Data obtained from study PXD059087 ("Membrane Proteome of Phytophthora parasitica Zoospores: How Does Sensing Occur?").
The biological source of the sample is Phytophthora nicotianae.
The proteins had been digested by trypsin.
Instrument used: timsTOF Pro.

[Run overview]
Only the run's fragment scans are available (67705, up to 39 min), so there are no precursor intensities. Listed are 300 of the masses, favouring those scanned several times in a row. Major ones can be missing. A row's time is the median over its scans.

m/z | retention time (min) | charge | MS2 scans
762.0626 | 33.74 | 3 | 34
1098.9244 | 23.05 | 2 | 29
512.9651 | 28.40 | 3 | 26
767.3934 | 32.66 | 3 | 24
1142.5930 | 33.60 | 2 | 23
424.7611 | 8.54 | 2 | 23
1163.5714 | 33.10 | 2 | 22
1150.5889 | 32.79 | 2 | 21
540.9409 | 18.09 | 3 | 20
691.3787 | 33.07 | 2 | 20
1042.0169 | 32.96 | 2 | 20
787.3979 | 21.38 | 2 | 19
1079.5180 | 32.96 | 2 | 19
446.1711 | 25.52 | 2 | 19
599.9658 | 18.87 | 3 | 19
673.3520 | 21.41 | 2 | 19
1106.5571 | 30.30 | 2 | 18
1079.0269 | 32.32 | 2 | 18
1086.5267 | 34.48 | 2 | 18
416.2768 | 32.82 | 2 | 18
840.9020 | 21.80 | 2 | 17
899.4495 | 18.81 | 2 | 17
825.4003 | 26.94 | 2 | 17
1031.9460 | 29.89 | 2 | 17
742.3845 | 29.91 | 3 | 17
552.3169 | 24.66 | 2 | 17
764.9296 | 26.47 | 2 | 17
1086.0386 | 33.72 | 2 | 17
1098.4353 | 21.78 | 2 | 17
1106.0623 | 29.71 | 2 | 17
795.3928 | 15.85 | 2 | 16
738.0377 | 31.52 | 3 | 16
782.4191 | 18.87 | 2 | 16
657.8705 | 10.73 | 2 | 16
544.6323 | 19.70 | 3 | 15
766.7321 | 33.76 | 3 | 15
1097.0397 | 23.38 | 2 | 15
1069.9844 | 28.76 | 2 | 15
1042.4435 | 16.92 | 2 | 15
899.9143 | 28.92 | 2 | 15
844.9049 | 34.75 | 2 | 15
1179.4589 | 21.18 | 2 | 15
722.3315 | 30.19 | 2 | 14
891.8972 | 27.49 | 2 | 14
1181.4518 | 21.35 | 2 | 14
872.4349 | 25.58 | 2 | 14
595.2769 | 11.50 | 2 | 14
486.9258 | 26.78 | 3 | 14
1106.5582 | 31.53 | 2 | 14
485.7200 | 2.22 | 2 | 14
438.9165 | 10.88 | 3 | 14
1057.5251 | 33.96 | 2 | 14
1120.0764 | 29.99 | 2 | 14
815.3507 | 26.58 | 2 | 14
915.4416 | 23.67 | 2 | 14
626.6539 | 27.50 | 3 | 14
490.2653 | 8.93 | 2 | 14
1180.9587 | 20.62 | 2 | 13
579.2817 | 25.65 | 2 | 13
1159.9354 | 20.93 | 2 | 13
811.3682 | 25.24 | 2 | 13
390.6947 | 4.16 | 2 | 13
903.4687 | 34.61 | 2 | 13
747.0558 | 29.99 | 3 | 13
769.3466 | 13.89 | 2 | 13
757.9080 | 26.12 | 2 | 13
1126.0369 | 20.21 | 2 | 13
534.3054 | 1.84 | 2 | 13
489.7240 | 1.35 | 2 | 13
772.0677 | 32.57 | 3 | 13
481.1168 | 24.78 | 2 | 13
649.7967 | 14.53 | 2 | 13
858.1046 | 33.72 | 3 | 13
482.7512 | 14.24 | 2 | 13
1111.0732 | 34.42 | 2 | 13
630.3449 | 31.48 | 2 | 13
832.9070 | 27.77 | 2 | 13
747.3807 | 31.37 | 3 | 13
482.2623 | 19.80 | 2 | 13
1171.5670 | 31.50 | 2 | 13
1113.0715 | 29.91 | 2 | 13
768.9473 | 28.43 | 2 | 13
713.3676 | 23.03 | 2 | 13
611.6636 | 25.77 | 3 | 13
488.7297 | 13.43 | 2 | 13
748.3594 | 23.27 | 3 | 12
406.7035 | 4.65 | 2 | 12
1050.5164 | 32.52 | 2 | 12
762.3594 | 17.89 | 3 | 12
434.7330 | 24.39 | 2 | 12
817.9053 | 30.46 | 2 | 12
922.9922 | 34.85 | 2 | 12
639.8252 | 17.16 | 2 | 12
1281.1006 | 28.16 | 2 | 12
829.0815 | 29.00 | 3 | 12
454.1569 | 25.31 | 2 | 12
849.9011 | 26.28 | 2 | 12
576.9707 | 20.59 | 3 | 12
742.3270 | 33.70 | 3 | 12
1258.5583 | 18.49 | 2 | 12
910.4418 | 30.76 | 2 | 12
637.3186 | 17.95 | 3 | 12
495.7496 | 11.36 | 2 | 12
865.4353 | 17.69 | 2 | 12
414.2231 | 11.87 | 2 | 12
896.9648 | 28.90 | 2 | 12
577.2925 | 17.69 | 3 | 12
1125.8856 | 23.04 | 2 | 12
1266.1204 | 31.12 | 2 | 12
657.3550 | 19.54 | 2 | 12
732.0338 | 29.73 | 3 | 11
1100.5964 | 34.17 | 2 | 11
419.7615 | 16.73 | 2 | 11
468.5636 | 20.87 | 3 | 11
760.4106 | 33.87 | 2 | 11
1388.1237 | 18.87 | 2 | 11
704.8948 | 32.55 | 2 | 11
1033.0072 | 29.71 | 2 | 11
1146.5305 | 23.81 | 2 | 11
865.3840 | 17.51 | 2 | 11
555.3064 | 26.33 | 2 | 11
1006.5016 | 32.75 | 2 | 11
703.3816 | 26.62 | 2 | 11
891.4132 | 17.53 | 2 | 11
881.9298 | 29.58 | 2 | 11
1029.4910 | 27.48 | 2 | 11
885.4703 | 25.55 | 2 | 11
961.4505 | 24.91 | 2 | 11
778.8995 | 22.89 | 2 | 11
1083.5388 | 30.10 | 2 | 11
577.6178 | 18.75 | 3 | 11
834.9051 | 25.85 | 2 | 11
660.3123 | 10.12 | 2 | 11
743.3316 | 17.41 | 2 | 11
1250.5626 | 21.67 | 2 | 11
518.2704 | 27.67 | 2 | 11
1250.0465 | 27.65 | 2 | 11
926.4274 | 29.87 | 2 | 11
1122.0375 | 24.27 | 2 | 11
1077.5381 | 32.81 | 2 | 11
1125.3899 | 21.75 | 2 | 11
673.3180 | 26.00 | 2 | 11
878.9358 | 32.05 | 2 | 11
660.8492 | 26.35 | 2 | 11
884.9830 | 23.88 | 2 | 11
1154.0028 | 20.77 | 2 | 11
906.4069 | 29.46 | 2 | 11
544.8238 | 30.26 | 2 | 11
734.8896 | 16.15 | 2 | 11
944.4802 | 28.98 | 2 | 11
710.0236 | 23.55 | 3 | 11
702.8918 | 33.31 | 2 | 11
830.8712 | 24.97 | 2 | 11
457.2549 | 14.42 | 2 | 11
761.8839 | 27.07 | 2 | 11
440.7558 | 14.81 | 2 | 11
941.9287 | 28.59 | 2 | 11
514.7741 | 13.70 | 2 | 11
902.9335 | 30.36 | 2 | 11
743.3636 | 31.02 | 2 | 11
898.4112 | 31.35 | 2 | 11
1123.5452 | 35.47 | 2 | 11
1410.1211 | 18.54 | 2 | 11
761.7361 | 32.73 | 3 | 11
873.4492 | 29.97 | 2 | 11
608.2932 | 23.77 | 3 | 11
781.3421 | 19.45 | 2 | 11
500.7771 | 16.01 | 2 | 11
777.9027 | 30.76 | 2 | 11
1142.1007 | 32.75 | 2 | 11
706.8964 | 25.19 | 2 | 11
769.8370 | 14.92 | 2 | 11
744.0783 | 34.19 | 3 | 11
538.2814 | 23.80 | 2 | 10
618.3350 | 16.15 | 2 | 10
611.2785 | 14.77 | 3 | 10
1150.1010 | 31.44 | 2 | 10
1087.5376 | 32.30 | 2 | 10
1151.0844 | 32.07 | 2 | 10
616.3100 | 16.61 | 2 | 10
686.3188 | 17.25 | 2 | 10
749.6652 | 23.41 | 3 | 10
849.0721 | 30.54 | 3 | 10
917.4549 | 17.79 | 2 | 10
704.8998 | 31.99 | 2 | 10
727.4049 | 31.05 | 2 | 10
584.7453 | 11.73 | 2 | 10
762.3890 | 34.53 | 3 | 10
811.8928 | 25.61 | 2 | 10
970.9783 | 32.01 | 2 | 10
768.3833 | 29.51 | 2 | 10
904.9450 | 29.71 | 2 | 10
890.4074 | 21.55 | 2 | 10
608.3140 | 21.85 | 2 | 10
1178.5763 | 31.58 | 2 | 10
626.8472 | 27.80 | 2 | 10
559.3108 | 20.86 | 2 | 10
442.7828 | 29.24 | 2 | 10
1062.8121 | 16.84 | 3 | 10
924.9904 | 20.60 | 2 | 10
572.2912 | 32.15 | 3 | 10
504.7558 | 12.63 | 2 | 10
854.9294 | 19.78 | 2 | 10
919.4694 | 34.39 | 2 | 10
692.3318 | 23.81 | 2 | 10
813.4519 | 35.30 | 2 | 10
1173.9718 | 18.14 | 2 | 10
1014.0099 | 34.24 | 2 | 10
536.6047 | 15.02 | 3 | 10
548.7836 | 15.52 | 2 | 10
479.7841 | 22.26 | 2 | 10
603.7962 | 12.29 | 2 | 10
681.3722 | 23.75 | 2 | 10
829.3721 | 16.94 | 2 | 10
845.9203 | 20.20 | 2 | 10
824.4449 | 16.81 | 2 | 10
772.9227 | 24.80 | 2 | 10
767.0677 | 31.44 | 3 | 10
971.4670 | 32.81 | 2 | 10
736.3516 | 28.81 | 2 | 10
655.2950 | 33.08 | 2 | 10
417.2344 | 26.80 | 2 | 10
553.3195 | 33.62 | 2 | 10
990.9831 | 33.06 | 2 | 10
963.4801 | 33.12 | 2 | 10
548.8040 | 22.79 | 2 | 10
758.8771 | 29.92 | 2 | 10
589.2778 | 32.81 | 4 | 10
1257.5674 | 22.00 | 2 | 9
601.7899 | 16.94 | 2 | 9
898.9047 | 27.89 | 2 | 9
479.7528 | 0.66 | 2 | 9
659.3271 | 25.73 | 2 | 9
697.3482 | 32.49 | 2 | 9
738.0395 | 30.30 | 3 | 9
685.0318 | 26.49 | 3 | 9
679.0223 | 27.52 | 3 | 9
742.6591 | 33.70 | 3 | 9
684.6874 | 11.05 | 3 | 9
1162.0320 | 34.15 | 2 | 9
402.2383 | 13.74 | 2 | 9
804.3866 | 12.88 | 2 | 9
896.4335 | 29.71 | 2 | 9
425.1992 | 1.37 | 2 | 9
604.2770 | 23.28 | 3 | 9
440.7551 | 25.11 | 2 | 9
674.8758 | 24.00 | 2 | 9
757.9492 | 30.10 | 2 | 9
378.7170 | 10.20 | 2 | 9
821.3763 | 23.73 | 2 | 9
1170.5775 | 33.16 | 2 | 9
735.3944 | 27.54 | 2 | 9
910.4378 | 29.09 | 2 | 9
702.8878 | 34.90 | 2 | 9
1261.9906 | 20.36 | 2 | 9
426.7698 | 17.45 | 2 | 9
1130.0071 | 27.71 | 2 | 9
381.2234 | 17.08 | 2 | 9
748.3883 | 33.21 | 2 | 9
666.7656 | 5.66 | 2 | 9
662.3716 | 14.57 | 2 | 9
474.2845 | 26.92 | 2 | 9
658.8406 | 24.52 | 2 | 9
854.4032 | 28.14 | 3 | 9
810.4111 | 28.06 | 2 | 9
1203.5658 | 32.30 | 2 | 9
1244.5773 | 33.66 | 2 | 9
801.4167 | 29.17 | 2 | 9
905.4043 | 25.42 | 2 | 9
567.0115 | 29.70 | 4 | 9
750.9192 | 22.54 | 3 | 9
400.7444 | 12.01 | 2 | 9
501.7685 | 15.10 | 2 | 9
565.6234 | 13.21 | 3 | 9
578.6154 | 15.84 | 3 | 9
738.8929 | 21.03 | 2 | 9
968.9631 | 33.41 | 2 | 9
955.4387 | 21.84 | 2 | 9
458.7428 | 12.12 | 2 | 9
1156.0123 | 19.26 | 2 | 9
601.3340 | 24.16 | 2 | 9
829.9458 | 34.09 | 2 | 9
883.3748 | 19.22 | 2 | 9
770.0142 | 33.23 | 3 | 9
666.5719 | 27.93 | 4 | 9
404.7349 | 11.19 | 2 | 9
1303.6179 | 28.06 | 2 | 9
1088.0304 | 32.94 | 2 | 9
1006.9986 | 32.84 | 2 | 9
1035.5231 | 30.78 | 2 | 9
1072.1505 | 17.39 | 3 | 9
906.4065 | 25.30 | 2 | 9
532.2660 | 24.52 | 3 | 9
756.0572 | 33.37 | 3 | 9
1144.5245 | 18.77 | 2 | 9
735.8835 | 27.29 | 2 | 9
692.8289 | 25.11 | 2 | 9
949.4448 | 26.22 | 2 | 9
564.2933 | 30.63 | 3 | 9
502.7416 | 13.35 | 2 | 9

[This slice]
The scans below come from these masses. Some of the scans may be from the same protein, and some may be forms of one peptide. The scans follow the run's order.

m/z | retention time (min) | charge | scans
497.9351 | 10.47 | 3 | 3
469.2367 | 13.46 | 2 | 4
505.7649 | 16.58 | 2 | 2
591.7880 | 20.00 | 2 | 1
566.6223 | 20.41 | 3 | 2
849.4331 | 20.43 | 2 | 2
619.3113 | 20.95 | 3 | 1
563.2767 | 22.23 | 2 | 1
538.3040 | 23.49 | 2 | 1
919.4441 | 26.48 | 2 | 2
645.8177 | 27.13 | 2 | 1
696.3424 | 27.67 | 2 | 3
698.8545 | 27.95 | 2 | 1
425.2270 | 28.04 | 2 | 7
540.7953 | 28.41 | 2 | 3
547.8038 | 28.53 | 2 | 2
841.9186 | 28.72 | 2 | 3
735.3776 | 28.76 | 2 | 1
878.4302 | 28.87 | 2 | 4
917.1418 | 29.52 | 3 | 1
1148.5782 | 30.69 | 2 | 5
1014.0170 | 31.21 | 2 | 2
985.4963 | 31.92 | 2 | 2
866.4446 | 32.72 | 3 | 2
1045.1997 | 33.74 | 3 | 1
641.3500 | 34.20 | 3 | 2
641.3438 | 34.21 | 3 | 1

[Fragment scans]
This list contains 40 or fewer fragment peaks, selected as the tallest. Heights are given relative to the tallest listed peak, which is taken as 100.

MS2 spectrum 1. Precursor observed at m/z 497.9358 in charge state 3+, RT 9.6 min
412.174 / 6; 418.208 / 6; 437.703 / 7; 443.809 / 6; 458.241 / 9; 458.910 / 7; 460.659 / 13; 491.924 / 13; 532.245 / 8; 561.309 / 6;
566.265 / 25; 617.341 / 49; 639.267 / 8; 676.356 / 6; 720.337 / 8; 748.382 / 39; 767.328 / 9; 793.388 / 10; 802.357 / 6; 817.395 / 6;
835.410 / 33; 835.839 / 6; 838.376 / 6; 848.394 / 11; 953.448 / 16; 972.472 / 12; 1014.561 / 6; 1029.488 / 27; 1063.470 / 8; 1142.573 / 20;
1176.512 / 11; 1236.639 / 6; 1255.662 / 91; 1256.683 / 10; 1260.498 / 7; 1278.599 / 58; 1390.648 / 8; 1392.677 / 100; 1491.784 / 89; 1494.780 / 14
Annotated peaks:
  617.341 y6
  748.382 y7
  835.410 y8
  418.208 y8++
  972.472 y9
  1029.488 y10
  1142.573 y11
  1255.662 y12
  817.395 y8-H2O
  491.924 parent-H2O+++
  1491.784 parent
Likeliest peptide: VHLIGHSMGGQTVR 99%

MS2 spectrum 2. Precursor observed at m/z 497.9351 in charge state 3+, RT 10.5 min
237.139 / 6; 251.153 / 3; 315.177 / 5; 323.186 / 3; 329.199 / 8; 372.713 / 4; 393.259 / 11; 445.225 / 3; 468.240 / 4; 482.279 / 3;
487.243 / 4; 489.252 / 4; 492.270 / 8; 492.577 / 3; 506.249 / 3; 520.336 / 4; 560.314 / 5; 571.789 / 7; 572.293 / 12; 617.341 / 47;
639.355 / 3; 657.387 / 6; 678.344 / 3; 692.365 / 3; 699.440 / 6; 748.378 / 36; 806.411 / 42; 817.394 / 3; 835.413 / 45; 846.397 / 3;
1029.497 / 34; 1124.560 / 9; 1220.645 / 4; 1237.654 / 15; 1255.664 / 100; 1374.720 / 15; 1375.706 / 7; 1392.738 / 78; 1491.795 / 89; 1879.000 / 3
Same precursor as scan 1. Shared peaks include scan 1's y6, y7, y8, y10 and y12.
Annotated peaks:
  560.314 y5
  617.341 y6
  748.378 y7
  835.413 y8
  1029.497 y10
  571.789 y11++
  1255.664 y12
  1392.738 y13
  237.139 b2
  520.336 b5
  657.387 b6
  329.199 b6++
  372.713 b7++
  817.394 y8-H2O
  506.249 y10-H2O++
  1124.560 y11-H2O
  1237.654 y12-H2O
  1374.720 y13-H2O
  1375.706 y13-NH3
  492.270 parent-NH3+++
  1491.795 parent
  251.153 internal HL
Likeliest peptide: VHLIGHSMGGQTVR 99%

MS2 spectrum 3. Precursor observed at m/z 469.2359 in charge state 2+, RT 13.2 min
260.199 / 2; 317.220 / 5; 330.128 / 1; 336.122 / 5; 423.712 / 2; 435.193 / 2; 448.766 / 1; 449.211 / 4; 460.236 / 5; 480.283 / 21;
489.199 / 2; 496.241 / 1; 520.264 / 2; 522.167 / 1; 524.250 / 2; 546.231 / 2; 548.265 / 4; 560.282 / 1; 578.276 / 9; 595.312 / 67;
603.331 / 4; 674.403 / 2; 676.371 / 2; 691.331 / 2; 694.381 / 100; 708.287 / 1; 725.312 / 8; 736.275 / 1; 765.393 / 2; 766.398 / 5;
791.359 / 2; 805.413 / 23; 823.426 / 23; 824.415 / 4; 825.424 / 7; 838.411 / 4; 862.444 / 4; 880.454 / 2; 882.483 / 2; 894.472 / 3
Annotated peaks:
  260.199 y2
  317.220 y3
  480.283 y4
  595.312 y5
  694.381 y6
  823.426 y7
  880.454 y8
  791.359 b8
  578.276 y5-NH3
  676.371 y6-H2O
  805.413 y7-H2O
  862.444 y8-H2O
  460.236 parent-H2O++
  336.122 internal DYG
  435.193 internal VDYG
Likeliest peptide: GGQ[Deamidated]VDYGLK 98%

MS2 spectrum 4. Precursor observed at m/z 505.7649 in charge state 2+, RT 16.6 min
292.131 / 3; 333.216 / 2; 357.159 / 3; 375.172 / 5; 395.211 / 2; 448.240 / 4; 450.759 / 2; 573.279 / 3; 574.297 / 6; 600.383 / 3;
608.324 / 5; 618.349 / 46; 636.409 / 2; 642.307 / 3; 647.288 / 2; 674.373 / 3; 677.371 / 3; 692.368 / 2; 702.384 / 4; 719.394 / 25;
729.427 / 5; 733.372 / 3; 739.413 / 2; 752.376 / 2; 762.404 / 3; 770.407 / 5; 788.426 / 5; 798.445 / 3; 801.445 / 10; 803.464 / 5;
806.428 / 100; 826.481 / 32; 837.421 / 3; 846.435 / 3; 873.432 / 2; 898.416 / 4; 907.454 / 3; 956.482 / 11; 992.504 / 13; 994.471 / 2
Annotated peaks:
  333.216 y3
  448.240 y4
  618.349 y6
  719.394 y7
  806.428 y8
  292.131 b3
  788.426 y8-H2O
  375.172 b4-H2O
Likeliest peptide: GFSTIGDSVK 99%

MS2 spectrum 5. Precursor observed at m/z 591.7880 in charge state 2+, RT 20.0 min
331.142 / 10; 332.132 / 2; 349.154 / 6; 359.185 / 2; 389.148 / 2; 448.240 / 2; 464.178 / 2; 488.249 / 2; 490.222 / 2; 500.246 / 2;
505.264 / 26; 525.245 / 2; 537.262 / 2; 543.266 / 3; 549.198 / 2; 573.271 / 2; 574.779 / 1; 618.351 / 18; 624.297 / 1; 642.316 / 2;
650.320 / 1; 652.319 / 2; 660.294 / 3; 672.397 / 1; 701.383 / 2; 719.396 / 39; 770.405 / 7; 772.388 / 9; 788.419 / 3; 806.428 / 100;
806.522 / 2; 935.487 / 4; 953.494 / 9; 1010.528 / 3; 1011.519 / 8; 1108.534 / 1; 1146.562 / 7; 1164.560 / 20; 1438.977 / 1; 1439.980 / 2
Relative to scan 4, this peptide measures about 172.05 Da heavier. The peaks in common include scan 4's y4, y6, y7 and y8. Moved by the same mass: that scan's b3 to 464.178 (b5 here), y3 to 505.264 (y5 here).
Annotated peaks:
  448.240 y4
  505.264 y5
  618.351 y6
  719.396 y7
  806.428 y8
  953.494 y9
  1010.528 y10
  464.178 b5
  701.383 y7-H2O
  788.419 y8-H2O
  935.487 y9-H2O
  1108.534 y11-NH3
  660.294 b7-H2O
Likeliest peptide: GDGFSTIGDSVK 99%

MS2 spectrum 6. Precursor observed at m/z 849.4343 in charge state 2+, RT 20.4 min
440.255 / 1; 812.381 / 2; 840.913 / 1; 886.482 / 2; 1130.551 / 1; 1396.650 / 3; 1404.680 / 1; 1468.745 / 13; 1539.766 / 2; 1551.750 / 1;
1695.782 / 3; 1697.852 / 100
Annotated peaks:
  886.482 y8
  1130.551 y10
  1468.745 y13
  440.255 b5
  812.381 b8
  1404.680 b14
  1551.750 b15
  840.913 parent-NH3++
  1697.852 parent
Likeliest peptide: TGAPIQEDPSSHALFK 90%

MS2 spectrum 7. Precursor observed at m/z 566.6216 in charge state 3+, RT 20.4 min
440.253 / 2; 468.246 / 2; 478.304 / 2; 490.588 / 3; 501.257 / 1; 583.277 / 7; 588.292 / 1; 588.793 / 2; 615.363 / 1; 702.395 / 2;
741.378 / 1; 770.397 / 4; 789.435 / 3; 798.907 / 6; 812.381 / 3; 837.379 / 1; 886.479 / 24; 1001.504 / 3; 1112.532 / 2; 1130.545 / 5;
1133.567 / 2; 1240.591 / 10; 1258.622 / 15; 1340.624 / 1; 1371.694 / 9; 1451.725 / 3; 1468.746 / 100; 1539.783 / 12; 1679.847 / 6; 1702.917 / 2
The same neutral mass as scan 6, in a different charge state and at about the same time. Recurring here: that scan's b5, b8, y8, y10 and y13.
Annotated peaks:
  478.304 y4
  615.363 y5
  702.395 y6
  789.435 y7
  886.479 y8
  1001.504 y9
  501.257 y9++
  1130.545 y10
  1371.694 y12
  1468.746 y13
  1539.783 y14
  770.397 y14++
  798.907 y15++
  440.253 b5
  812.381 b8
  1112.532 y10-H2O
  1240.591 y11-H2O
  1451.725 y13-NH3
  468.246 internal PIQE
  583.277 internal PIQED
Likeliest peptide: TGAPIQEDPSSHALFK 99%

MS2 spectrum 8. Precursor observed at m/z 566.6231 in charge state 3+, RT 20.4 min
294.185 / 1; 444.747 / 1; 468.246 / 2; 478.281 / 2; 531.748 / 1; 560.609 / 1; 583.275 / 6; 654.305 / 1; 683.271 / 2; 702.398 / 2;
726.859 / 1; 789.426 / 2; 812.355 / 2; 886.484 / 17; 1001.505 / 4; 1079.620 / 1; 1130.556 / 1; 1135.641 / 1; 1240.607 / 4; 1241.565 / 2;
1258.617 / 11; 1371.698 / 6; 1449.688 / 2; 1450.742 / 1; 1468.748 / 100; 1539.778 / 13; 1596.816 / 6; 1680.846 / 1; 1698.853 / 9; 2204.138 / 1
The same precursor as scan 7 and at about the same time. The peaks in common include that scan's y6, y7, y8, y9, y10, y12, y13 and y14.
Annotated peaks:
  294.185 y2
  702.398 y6
  789.426 y7
  886.484 y8
  1001.505 y9
  1130.556 y10
  1258.617 y11
  1371.698 y12
  1468.748 y13
  1539.778 y14
  1596.816 y15
  1240.607 y11-H2O
  1450.742 y13-H2O
  468.246 internal PIQE
  583.275 internal PIQED
Likeliest peptide: TGAPIQEDPSSHALFK 99%

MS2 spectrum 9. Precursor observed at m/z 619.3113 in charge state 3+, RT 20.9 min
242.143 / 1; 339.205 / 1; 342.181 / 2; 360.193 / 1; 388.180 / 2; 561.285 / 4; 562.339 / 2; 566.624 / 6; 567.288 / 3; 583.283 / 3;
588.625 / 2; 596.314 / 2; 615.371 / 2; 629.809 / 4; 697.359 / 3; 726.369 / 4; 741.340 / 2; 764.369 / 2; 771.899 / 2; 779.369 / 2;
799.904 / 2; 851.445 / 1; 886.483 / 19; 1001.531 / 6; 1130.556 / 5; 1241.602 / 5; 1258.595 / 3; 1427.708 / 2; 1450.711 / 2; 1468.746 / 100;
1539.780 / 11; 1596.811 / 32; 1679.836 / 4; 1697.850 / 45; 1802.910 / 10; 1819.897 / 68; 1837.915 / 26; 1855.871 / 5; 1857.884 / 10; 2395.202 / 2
Compared with scan 6, this peptide measures about 158.06 Da heavier. The peaks in common include scan 6's y8, y10 and y13.
Annotated peaks:
  615.371 y5
  886.483 y8
  1130.556 y10
  1258.595 y11
  629.809 y11++
  1468.746 y13
  1539.780 y14
  1596.811 y15
  1697.850 y16
  566.624 y16+++
  388.180 b5
  726.369 b8
  1241.602 y11-NH3
  1450.711 y13-H2O
  1679.836 y16-H2O
  339.205 internal PIQ
Likeliest peptide: GTTGAPIQEDPSSHALFK 90%

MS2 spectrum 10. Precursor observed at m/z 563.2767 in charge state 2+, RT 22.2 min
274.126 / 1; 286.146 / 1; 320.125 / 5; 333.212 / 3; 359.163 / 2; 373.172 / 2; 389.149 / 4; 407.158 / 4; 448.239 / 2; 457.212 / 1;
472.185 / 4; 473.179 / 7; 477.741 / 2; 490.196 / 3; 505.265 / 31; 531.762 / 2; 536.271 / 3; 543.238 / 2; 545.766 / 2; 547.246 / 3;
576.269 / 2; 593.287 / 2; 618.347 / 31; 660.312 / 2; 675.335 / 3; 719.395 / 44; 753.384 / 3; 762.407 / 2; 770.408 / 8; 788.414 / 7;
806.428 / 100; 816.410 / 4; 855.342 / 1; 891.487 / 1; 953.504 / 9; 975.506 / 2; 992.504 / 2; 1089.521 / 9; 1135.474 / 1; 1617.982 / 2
Compared with scan 5, the neutral mass is about 57.02 Da lighter. Shared peaks include that scan's y4, y5, y6, y7, y8 and y9. Shifted by that mass: scan 5's b5 to 407.158 (b4 here).
Annotated peaks:
  333.212 y3
  448.239 y4
  505.265 y5
  618.347 y6
  719.395 y7
  806.428 y8
  953.504 y9
  320.125 b3
  407.158 b4
  788.414 y8-H2O
  992.504 y10-H2O
  389.149 b4-H2O
  490.196 b5-H2O
  373.172 internal IGDS
Likeliest peptide: DGFSTIGDSVK 99%

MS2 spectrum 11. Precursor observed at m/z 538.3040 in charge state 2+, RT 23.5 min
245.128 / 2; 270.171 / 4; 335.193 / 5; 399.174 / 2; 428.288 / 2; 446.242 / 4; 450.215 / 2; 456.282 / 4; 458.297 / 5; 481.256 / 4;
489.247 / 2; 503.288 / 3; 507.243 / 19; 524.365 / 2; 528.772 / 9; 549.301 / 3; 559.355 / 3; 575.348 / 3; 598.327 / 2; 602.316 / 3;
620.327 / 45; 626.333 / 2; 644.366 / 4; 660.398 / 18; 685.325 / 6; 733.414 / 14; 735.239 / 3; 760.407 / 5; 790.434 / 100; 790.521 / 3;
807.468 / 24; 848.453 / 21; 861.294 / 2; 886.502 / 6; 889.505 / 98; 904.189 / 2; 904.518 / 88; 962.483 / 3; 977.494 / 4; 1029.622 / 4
Annotated peaks:
  335.193 y3
  450.215 y4
  507.243 y5
  620.327 y6
  733.414 y7
  790.434 y8
  889.505 y9
  456.282 b5
  602.316 y6-H2O
  428.288 a5
Likeliest peptide: SVVGILGDSTK 99%

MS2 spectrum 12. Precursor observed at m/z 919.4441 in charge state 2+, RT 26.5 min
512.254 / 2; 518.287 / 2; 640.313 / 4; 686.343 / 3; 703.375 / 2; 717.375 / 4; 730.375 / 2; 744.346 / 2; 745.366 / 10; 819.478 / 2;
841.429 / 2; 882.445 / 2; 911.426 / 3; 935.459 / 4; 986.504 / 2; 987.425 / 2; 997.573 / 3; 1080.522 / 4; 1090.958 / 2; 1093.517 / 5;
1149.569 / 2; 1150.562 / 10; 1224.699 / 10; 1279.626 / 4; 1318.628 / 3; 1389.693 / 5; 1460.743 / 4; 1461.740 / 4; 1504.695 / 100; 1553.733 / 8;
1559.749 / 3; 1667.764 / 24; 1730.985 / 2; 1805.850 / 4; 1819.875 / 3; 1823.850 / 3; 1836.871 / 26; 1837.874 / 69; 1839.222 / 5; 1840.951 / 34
Annotated peaks:
  518.287 y5
  935.459 y9
  1093.517 y11
  1504.695 y14
  1667.764 y15
  745.366 b6
  744.346 y14-NH3++
  717.375 a6
  1837.874 parent
Likeliest peptide: GLYPQWGTTNSDGSINK 50%

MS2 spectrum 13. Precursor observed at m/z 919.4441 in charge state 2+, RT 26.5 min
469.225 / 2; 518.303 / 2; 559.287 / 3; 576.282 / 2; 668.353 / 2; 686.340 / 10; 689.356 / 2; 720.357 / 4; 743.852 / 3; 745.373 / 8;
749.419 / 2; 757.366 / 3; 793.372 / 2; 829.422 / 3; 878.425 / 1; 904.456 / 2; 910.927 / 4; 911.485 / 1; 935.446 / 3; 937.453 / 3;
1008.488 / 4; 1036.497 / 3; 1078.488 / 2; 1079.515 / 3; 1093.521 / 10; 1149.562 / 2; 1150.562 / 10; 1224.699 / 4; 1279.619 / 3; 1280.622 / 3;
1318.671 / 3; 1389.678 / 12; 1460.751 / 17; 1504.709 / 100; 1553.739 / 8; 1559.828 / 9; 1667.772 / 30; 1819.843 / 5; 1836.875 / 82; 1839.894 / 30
Annotated peaks:
  518.303 y5
  720.357 y7
  935.446 y9
  1036.497 y10
  1093.521 y11
  1504.709 y14
  1667.772 y15
  559.287 b5
  745.373 b6
  743.852 y14-H2O++
  910.927 parent-NH3++
  469.225 internal PQWG
Likeliest peptide: GLYPQWGTTNSDGSINK 99%

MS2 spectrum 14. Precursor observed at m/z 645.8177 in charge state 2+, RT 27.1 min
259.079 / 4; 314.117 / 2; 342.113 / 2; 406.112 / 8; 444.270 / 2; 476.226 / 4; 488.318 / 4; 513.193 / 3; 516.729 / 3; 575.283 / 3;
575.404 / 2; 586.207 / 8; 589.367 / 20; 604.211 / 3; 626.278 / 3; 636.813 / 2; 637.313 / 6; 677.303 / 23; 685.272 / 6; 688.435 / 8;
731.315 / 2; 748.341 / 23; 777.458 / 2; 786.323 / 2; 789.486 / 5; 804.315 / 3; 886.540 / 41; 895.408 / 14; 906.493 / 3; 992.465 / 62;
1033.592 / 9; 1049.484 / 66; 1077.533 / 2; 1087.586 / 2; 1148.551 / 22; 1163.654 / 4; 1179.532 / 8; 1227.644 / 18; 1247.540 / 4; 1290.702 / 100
Annotated peaks:
  476.226 y3
  677.303 y5
  748.341 y6
  895.408 y7
  992.465 y8
  1049.484 y9
  1148.551 y10
  731.315 y6-NH3
  516.729 y9-NH3++
  636.813 parent-H2O++
Likeliest peptide: AAVGPFASNWDR 99%

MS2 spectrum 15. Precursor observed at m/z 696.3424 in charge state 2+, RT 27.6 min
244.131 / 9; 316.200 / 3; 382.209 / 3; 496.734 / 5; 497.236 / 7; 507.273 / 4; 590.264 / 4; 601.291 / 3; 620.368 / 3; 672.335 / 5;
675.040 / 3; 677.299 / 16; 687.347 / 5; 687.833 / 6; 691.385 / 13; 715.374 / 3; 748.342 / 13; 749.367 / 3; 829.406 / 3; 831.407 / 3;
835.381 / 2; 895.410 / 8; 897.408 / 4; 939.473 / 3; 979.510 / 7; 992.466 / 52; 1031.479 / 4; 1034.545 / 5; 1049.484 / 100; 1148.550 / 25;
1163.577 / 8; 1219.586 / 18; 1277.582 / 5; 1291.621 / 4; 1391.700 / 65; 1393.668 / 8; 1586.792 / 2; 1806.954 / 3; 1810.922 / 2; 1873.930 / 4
Against scan 14, this peptide measures about 101.05 Da heavier. Shared peaks include scan 14's y5, y6, y7, y8, y9 and y10.
Annotated peaks:
  590.264 y4
  677.299 y5
  748.342 y6
  895.410 y7
  992.466 y8
  496.734 y8++
  1049.484 y9
  1148.550 y10
  1219.586 y11
  244.131 b3
  715.374 b8
  1031.479 y9-H2O
  601.291 y11-H2O++
  382.209 b5-H2O
  687.347 parent-H2O++
  687.833 parent-NH3++
Likeliest peptide: TAAVGPFASNWDR 99%

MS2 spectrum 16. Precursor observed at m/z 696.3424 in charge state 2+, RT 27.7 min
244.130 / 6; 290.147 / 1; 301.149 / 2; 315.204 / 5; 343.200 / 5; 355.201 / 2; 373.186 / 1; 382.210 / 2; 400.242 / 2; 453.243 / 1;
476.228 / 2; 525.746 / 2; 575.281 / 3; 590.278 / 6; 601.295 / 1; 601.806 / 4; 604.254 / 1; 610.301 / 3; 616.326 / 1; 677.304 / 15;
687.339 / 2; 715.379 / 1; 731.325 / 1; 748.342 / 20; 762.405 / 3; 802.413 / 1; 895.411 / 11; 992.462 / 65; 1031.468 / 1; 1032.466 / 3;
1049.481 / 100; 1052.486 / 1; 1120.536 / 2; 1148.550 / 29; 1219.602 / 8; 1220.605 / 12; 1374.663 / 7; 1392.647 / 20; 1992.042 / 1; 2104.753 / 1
The same precursor as scan 15 and at about the same time. Shared peaks include scan 15's y4, y5, y6, y7, y8, y9, y10 and y11.
Annotated peaks:
  290.147 y2
  476.228 y3
  590.278 y4
  677.304 y5
  748.342 y6
  895.411 y7
  992.462 y8
  1049.481 y9
  1148.550 y10
  1219.602 y11
  610.301 y11++
  244.130 b3
  343.200 b4
  715.379 b8
  802.413 b9
  1031.468 y9-H2O
  1032.466 y9-NH3
  601.295 y11-H2O++
  382.210 b5-H2O
  315.204 a4
  687.339 parent-H2O++
  373.186 internal GPFA
  1220.605 y11 iso1
Likeliest peptide: TAAVGPFASNWDR 99%

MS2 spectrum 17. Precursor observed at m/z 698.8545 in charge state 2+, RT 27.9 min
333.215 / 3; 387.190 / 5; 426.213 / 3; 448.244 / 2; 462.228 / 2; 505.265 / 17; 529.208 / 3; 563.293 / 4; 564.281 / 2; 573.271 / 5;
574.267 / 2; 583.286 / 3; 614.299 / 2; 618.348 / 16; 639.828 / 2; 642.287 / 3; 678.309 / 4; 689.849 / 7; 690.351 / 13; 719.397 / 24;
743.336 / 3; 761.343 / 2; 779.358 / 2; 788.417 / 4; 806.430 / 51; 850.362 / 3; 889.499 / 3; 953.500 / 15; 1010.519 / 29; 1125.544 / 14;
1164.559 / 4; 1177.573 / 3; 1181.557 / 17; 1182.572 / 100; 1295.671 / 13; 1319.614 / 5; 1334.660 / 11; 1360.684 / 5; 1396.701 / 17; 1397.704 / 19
Relative to scan 5, this peptide measures about 214.13 Da heavier. The peaks in common include that scan's y4, y5, y6, y7, y8, y9 and y10. Moved by the same mass: scan 5's b5 to 678.309 (b7 here).
Annotated peaks:
  333.215 y3
  448.244 y4
  505.265 y5
  618.348 y6
  719.397 y7
  806.430 y8
  953.500 y9
  1010.519 y10
  1125.544 y11
  1182.572 y12
  387.190 b4
  678.309 b7
  779.358 b8
  788.417 y8-H2O
  1164.559 y12-H2O
  573.271 b6-H2O
  761.343 b8-H2O
  689.849 parent-H2O++
  1396.701 parent
  1397.704 parent iso1
Likeliest peptide: TLGDGFSTIGDSVK 99%

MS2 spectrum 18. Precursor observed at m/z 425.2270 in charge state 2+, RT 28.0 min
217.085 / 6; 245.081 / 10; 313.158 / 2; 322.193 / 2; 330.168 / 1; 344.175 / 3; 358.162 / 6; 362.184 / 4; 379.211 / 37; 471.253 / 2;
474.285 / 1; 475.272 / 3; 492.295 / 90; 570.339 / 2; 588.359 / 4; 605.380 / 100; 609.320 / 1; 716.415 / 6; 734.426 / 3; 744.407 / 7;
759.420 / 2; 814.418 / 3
Annotated peaks:
  322.193 y2
  379.211 y3
  492.295 y4
  605.380 y5
  734.426 y6
  245.081 b2
  358.162 b3
  471.253 b4
  362.184 y3-NH3
  474.285 y4-H2O
  475.272 y4-NH3
  588.359 y5-NH3
  716.415 y6-H2O
  217.085 a2
  330.168 a3
Likeliest peptide: DELLGFR 99%

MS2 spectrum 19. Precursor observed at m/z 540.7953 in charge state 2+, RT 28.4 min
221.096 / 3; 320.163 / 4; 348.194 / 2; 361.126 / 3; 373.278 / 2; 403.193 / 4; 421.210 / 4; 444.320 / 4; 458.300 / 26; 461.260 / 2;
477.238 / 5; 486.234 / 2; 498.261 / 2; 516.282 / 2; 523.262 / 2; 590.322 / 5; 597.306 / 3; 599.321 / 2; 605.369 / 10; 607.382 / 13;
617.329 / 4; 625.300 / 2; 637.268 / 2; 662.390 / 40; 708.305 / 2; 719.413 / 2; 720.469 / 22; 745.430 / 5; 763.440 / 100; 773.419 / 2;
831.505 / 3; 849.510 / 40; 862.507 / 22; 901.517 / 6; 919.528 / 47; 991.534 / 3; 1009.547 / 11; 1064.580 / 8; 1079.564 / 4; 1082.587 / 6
Annotated peaks:
  444.320 y4
  607.382 y5
  720.469 y6
  849.510 y7
  1009.547 y8
  637.268 b5
  708.305 b6
  831.505 y7-H2O
  991.534 y8-H2O
  348.194 internal LYA
  477.238 internal ELYA
Likeliest peptide: AC[Carbamidomethyl]ELYAIIK 99%

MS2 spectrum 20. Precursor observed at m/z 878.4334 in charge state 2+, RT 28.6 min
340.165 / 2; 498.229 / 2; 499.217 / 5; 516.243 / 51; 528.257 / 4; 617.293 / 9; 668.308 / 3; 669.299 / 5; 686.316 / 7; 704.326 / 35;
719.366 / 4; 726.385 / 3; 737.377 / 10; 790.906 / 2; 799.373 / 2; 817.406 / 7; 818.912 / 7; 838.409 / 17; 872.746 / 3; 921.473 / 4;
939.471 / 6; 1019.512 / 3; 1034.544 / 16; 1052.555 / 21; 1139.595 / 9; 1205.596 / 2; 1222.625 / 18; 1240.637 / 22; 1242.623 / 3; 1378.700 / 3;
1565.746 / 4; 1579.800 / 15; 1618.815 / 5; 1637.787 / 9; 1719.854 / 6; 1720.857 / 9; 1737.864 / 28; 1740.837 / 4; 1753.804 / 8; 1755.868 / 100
Annotated peaks:
  516.243 y5
  617.293 y6
  704.326 y7
  817.406 y8
  1019.512 y10
  737.377 b6
  939.471 b8
  1052.555 b9
  1139.595 b10
  1240.637 b11
  1579.800 b14
  818.912 b15++
  498.229 y5-H2O
  499.217 y5-NH3
  686.316 y7-H2O
  719.366 b6-H2O
  921.473 b8-H2O
  1034.544 b9-H2O
  1222.625 b11-H2O
  1618.815 b15-H2O
  1755.868 parent
  340.165 internal PNQ
Likeliest peptide: NWVHSITTISTPNQGT 99%

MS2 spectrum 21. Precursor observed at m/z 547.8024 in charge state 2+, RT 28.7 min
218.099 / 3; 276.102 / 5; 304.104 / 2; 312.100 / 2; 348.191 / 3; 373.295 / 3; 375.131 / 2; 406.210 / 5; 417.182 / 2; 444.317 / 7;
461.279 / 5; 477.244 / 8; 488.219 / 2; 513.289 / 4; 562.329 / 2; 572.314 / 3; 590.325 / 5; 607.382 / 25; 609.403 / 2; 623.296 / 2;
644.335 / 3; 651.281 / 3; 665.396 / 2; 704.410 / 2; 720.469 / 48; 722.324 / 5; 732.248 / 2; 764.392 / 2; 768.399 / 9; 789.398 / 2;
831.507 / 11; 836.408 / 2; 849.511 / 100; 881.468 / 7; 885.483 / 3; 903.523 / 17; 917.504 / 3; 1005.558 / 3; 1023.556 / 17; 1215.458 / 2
Compared with scan 19, the neutral mass is about 14.01 Da heavier. Recurring here: that scan's y4, y5, y6 and y7. Shifted by that mass: scan 19's b5 to 651.281, b6 to 722.324, y8 to 1023.556.
Annotated peaks:
  444.317 y4
  607.382 y5
  720.469 y6
  849.511 y7
  1023.556 y8
  375.131 b3
  488.219 b4
  651.281 b5
  722.324 b6
  831.507 y7-H2O
  218.099 a2
  348.191 internal LYA
  417.182 internal C[Propionamide]EL
  461.279 internal LYAI
Likeliest peptide: AC[Propionamide]ELYAIIK 90%

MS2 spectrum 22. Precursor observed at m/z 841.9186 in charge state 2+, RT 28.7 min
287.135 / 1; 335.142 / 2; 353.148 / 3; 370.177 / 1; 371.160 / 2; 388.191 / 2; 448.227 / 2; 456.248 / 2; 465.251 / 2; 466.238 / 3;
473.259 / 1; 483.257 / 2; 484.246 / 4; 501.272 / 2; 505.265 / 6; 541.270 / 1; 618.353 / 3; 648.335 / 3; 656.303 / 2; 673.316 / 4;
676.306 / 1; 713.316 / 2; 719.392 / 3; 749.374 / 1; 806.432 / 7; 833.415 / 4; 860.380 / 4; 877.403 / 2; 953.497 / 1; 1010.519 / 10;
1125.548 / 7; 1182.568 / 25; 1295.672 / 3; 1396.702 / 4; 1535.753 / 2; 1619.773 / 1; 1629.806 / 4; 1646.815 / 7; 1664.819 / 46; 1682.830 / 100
Against scan 17, this peptide measures about 286.13 Da heavier. Recurring here: that scan's y5, y6, y7, y8, y9, y10, y11 and y12. Shifted by that mass: scan 17's b4 to 673.316 (b7 here).
Annotated peaks:
  505.265 y5
  618.353 y6
  719.392 y7
  806.432 y8
  953.497 y9
  1010.519 y10
  1125.548 y11
  1182.568 y12
  1295.672 y13
  648.335 y13++
  1396.702 y14
  749.374 y15++
  287.135 b3
  501.272 b5
  673.316 b7
  877.403 b9
  370.177 b4-H2O
  371.160 b4-NH3
  483.257 b5-H2O
  484.246 b5-NH3
  541.270 b6-NH3
  713.316 b8-NH3
  860.380 b9-NH3
  833.415 parent-NH3++
  1682.830 parent
Likeliest peptide: QGTTLGDGFSTIGDSVK 99%

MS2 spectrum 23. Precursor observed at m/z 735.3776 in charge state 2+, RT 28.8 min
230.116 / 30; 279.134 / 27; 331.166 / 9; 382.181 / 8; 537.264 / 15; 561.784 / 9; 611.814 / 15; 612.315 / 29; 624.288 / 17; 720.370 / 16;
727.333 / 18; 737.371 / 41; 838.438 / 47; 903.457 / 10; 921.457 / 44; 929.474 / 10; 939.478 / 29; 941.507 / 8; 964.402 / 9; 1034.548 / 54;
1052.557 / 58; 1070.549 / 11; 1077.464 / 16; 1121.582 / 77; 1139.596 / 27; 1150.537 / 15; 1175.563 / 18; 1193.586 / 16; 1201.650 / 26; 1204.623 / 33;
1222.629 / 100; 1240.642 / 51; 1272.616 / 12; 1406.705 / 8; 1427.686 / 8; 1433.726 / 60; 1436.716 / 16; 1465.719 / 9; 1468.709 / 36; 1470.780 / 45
Relative to scan 20, this peptide measures about 286.11 Da lighter. Recurring here: that scan's b6, b8, b9, b10 and b11.
Annotated peaks:
  230.116 y2
  331.166 y3
  1070.549 y10
  537.264 b4
  624.288 b5
  737.371 b6
  838.438 b7
  939.478 b8
  1052.557 b9
  1139.596 b10
  1240.642 b11
  382.181 b3-H2O
  921.457 b8-H2O
  1034.548 b9-H2O
  1121.582 b10-H2O
  561.784 b10-NH3++
  1222.629 b11-H2O
  611.814 b11-H2O++
  612.315 b11-NH3++
Likeliest peptide: NWVHSITTISTPN 99%

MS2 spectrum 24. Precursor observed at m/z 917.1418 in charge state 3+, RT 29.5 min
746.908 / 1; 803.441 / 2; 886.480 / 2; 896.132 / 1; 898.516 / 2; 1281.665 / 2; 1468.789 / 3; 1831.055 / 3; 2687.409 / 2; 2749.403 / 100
Annotated peaks:
  886.480 y8
  1281.665 b13
  2749.403 parent
Likeliest peptide: M[Oxidation]LAQLLAHGTTGAPIQEDPSSHALFK 60%

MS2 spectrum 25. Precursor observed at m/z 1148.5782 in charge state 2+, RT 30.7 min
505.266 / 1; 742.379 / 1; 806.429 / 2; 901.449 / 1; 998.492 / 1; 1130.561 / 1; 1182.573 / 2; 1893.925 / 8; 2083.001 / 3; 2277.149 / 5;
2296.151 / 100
Compared with scan 22, the neutral mass is about 613.32 Da heavier. Recurring here: that scan's y5, y8 and y12.
Annotated peaks:
  505.266 y5
  806.429 y8
  1182.573 y12
  1893.925 y19
  742.379 b7
  2296.151 parent
Likeliest peptide: TISTPNQGTTLGDGFSTIGDSVK 60%

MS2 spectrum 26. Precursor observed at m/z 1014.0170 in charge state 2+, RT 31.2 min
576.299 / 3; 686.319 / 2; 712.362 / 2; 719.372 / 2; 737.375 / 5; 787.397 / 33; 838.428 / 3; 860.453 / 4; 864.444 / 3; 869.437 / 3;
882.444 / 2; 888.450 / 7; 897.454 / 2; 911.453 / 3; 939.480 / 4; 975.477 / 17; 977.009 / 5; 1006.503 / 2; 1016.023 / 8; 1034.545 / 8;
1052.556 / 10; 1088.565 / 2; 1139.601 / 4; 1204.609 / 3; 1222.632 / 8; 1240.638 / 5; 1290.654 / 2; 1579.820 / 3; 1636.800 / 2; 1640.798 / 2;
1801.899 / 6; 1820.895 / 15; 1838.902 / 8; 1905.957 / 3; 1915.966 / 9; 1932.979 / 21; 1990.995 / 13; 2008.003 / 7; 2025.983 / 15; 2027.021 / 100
Compared with scan 20, the neutral mass is about 271.17 Da heavier. The peaks in common include scan 20's b6, b8, b9, b10 and b11. Shifted by that mass: scan 20's y5 to 787.397 (y8 here), y6 to 888.450 (y9 here), y7 to 975.477 (y10 here), y8 to 1088.565 (y11 here), y10 to 1290.654 (y13 here).
Annotated peaks:
  576.299 y6
  787.397 y8
  888.450 y9
  975.477 y10
  1088.565 y11
  1290.654 y13
  737.375 b6
  838.428 b7
  939.480 b8
  1052.556 b9
  1139.601 b10
  1240.638 b11
  1636.800 b15
  869.437 b16++
  1838.902 b17
  719.372 b6-H2O
  1034.545 b9-H2O
  1222.632 b11-H2O
  1820.895 b17-H2O
  911.453 b17-NH3++
  2027.021 parent
Likeliest peptide: NWVHSITTISTPNQGTTLG 99%

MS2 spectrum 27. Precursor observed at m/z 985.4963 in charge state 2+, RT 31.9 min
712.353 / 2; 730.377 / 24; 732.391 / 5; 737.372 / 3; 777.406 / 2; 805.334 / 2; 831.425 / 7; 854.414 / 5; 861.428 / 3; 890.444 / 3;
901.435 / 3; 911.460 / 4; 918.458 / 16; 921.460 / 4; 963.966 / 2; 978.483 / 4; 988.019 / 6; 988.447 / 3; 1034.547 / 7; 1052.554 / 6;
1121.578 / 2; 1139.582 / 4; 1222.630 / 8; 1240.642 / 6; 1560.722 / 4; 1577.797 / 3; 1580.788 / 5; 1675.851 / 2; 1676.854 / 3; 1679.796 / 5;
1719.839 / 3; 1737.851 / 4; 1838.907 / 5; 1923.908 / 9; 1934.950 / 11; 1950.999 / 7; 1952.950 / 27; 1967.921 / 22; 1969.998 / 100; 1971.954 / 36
Against scan 26, this peptide measures about 57.04 Da lighter. The peaks in common include scan 26's b6, b9, b10, b11 and b17. Moved by the same mass: scan 26's y9 to 831.425 (y8 here).
Annotated peaks:
  730.377 y7
  831.425 y8
  918.458 y9
  737.372 b6
  1052.554 b9
  1139.582 b10
  1240.642 b11
  1737.851 b16
  1838.907 b17
  712.353 y7-H2O
  901.435 y9-NH3
  777.406 y15-NH3++
  921.460 b8-H2O
  1034.547 b9-H2O
  1121.578 b10-H2O
  1222.630 b11-H2O
  1719.839 b16-H2O
  911.460 b17-NH3++
  1969.998 parent
Likeliest peptide: NWVHSITTISTPNQGTTL 90%

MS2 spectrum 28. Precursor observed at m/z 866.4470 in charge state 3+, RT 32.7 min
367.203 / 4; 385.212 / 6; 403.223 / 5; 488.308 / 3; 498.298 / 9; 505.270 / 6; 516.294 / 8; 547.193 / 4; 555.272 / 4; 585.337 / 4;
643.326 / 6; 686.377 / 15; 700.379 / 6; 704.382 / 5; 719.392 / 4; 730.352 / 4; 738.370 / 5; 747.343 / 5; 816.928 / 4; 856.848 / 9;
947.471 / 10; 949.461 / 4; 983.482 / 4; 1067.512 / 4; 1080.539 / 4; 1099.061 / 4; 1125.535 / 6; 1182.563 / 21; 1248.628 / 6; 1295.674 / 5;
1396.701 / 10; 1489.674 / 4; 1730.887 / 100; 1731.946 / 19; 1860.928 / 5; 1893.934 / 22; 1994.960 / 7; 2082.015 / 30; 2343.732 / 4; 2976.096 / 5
Against scan 22, this peptide measures about 914.50 Da heavier. Recurring here: that scan's y5, y7, y11, y12 and y14.
Annotated peaks:
  505.270 y5
  719.392 y7
  1125.535 y11
  1182.563 y12
  1396.701 y14
  1893.934 y19
  947.471 y19++
  1994.960 y20
  2082.015 y21
  403.223 b4
  516.294 b5
  704.382 b7
  385.212 b4-H2O
  498.298 b5-H2O
  686.377 b7-H2O
  1860.928 b19-H2O
  488.308 a5
Likeliest peptide: SITTISTPNQGTTLGDGFSTIGDSVK 90%

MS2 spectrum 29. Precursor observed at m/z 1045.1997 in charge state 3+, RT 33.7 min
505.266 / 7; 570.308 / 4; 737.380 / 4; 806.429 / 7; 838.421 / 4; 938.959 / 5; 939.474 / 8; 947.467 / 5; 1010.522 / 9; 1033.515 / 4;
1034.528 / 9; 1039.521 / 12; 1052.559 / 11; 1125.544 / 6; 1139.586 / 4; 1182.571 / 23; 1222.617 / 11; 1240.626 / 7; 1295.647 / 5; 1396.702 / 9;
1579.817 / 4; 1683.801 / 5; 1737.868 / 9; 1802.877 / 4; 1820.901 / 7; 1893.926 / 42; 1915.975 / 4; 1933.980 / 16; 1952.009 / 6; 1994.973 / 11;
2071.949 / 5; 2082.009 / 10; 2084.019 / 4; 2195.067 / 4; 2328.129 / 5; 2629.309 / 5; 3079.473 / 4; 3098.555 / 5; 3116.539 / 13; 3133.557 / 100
Compared with scan 28, this peptide measures about 536.26 Da heavier. The peaks in common include that scan's y5, y11, y12, y14, y19, y19++, y20 and y21. Shifted by that mass: that scan's b4 to 939.474 (b8 here), b5 to 1052.559 (b9 here), b7 to 1240.626 (b11 here).
Annotated peaks:
  505.266 y5
  806.429 y8
  1010.522 y10
  1125.544 y11
  1182.571 y12
  1295.647 y13
  1396.702 y14
  1893.926 y19
  947.467 y19++
  1994.973 y20
  2082.009 y21
  2195.067 y22
  737.380 b6
  838.421 b7
  939.474 b8
  1052.559 b9
  1139.586 b10
  1240.626 b11
  1579.817 b14
  1737.868 b16
  1952.009 b18
  2328.129 b22
  2629.309 b25
  938.959 y19-NH3++
  1034.528 b9-H2O
  1222.617 b11-H2O
  1820.901 b17-H2O
  1933.980 b18-H2O
  1039.521 parent-NH3+++
  3133.557 parent
Likeliest peptide: NWVHSITTISTPNQGTTLGDGFSTIGDSVK 90%

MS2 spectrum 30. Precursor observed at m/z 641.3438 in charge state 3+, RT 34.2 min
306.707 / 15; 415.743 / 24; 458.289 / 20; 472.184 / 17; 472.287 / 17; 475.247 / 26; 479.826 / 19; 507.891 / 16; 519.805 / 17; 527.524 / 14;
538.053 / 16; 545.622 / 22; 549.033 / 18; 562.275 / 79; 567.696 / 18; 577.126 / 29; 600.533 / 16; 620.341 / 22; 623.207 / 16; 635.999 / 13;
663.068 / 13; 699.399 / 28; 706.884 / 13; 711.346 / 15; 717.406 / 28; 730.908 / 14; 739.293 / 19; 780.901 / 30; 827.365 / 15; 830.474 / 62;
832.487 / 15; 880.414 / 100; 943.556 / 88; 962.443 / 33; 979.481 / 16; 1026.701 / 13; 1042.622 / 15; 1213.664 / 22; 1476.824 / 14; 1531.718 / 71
Annotated peaks:
  475.247 y4
  562.275 y5
  880.414 y8
  979.481 y9
  717.406 b6
  830.474 b7
  415.743 b7++
  943.556 b8
  472.287 b8++
  1042.622 b9
  962.443 y9-NH3
  699.399 y13-H2O++
Likeliest peptide: TNKYPIILVNGFSGWGR 85%

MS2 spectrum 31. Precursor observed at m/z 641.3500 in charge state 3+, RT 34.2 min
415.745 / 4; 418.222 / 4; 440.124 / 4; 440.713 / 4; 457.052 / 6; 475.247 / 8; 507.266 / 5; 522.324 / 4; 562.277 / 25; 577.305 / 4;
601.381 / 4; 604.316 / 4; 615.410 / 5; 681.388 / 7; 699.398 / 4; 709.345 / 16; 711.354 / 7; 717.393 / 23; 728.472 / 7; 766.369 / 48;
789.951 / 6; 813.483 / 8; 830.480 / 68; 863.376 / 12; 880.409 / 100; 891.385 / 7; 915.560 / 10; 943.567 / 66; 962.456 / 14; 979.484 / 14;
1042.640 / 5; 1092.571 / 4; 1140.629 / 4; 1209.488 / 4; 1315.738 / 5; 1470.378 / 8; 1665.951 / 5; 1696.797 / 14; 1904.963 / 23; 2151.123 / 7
Same precursor as scan 30 and at about the same time. The peaks in common include that scan's b7, b7++, b8, b9, y4, y5, y8 and y9.
Annotated peaks:
  418.222 y3
  475.247 y4
  562.277 y5
  709.345 y6
  766.369 y7
  880.409 y8
  440.713 y8++
  979.484 y9
  1092.571 y10
  507.266 b4
  604.316 b5
  717.393 b6
  830.480 b7
  415.745 b7++
  943.567 b8
  1042.640 b9
  863.376 y8-NH3
  962.456 y9-NH3
  699.398 y13-H2O++
Likeliest peptide: TNKYPIILVNGFSGWGR 99%

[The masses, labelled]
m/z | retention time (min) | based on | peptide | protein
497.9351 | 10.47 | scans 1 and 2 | VHLIGHSMGGQTVR | Lipase (W2GWB4)
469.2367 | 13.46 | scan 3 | GGQ[Deamidated]VDYGLK | Lipase (W2GWB4)
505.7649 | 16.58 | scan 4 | GFSTIGDSVK | Lipase (W2GWB4)
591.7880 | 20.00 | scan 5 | GDGFSTIGDSVK | Lipase (W2GWB4)
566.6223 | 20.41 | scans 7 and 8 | TGAPIQEDPSSHALFK | Lipase (W2GWB4)
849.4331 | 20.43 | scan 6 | TGAPIQEDPSSHALFK | Lipase (W2GWB4)
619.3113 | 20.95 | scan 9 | GTTGAPIQEDPSSHALFK | Lipase (W2GWB4)
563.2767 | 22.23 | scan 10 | DGFSTIGDSVK | Lipase (W2GWB4)
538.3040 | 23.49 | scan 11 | SVVGILGDSTK | Lipase (W2GWB4)
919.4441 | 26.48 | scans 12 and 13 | GLYPQWGTTNSDGSINK | Lipase (W2GWB4)
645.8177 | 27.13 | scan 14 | AAVGPFASNWDR | Lipase (W2GWB4)
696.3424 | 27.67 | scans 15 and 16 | TAAVGPFASNWDR | Lipase (W2GWB4)
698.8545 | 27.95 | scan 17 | TLGDGFSTIGDSVK | Lipase (W2GWB4)
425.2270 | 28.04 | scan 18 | DELLGFR | Lipase (W2GWB4)
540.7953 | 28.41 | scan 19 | AC[Carbamidomethyl]ELYAIIK | Lipase (W2GWB4)
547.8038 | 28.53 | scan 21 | AC[Propionamide]ELYAIIK | Lipase (W2GWB4)
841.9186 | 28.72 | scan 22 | QGTTLGDGFSTIGDSVK | Lipase (W2GWB4)
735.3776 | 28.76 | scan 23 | NWVHSITTISTPN | Lipase (W2GWB4)
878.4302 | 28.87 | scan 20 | NWVHSITTISTPNQGT | Lipase (W2GWB4)
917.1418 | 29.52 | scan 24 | M[Oxidation]LAQLLAHGTTGAPIQEDPSSHALFK (uncertain) | Lipase (W2GWB4), if the peptide is right
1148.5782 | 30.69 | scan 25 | TISTPNQGTTLGDGFSTIGDSVK (uncertain) | Lipase (W2GWB4), if the peptide is right
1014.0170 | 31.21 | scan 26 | NWVHSITTISTPNQGTTLG | Lipase (W2GWB4)
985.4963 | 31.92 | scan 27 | NWVHSITTISTPNQGTTL | Lipase (W2GWB4)
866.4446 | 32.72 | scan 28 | SITTISTPNQGTTLGDGFSTIGDSVK | Lipase (W2GWB4)
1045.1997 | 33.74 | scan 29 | NWVHSITTISTPNQGTTLGDGFSTIGDSVK | Lipase (W2GWB4)
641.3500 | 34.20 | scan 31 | TNKYPIILVNGFSGWGR | Lipase (W2GWB4)
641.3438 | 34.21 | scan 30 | TNKYPIILVNGFSGWGR | Lipase (W2GWB4)

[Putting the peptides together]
- Scans 1, 2, 3, 4, 5, 6, 7, 8, 9, 10, 11, 13, 14, 15, 16, 17, 18, 19, 20, 21, 22, 23, 26, 27, 28, 29, 30 and 31: 22 peptides of Lipase (AM587_10003767, W2GWB4). These scans cover residues 24-47, 69-99, 115-145, 154-171, 175-204 and 212-222 of its 479 residues. Scans 12, 24 and 25 may belong here too.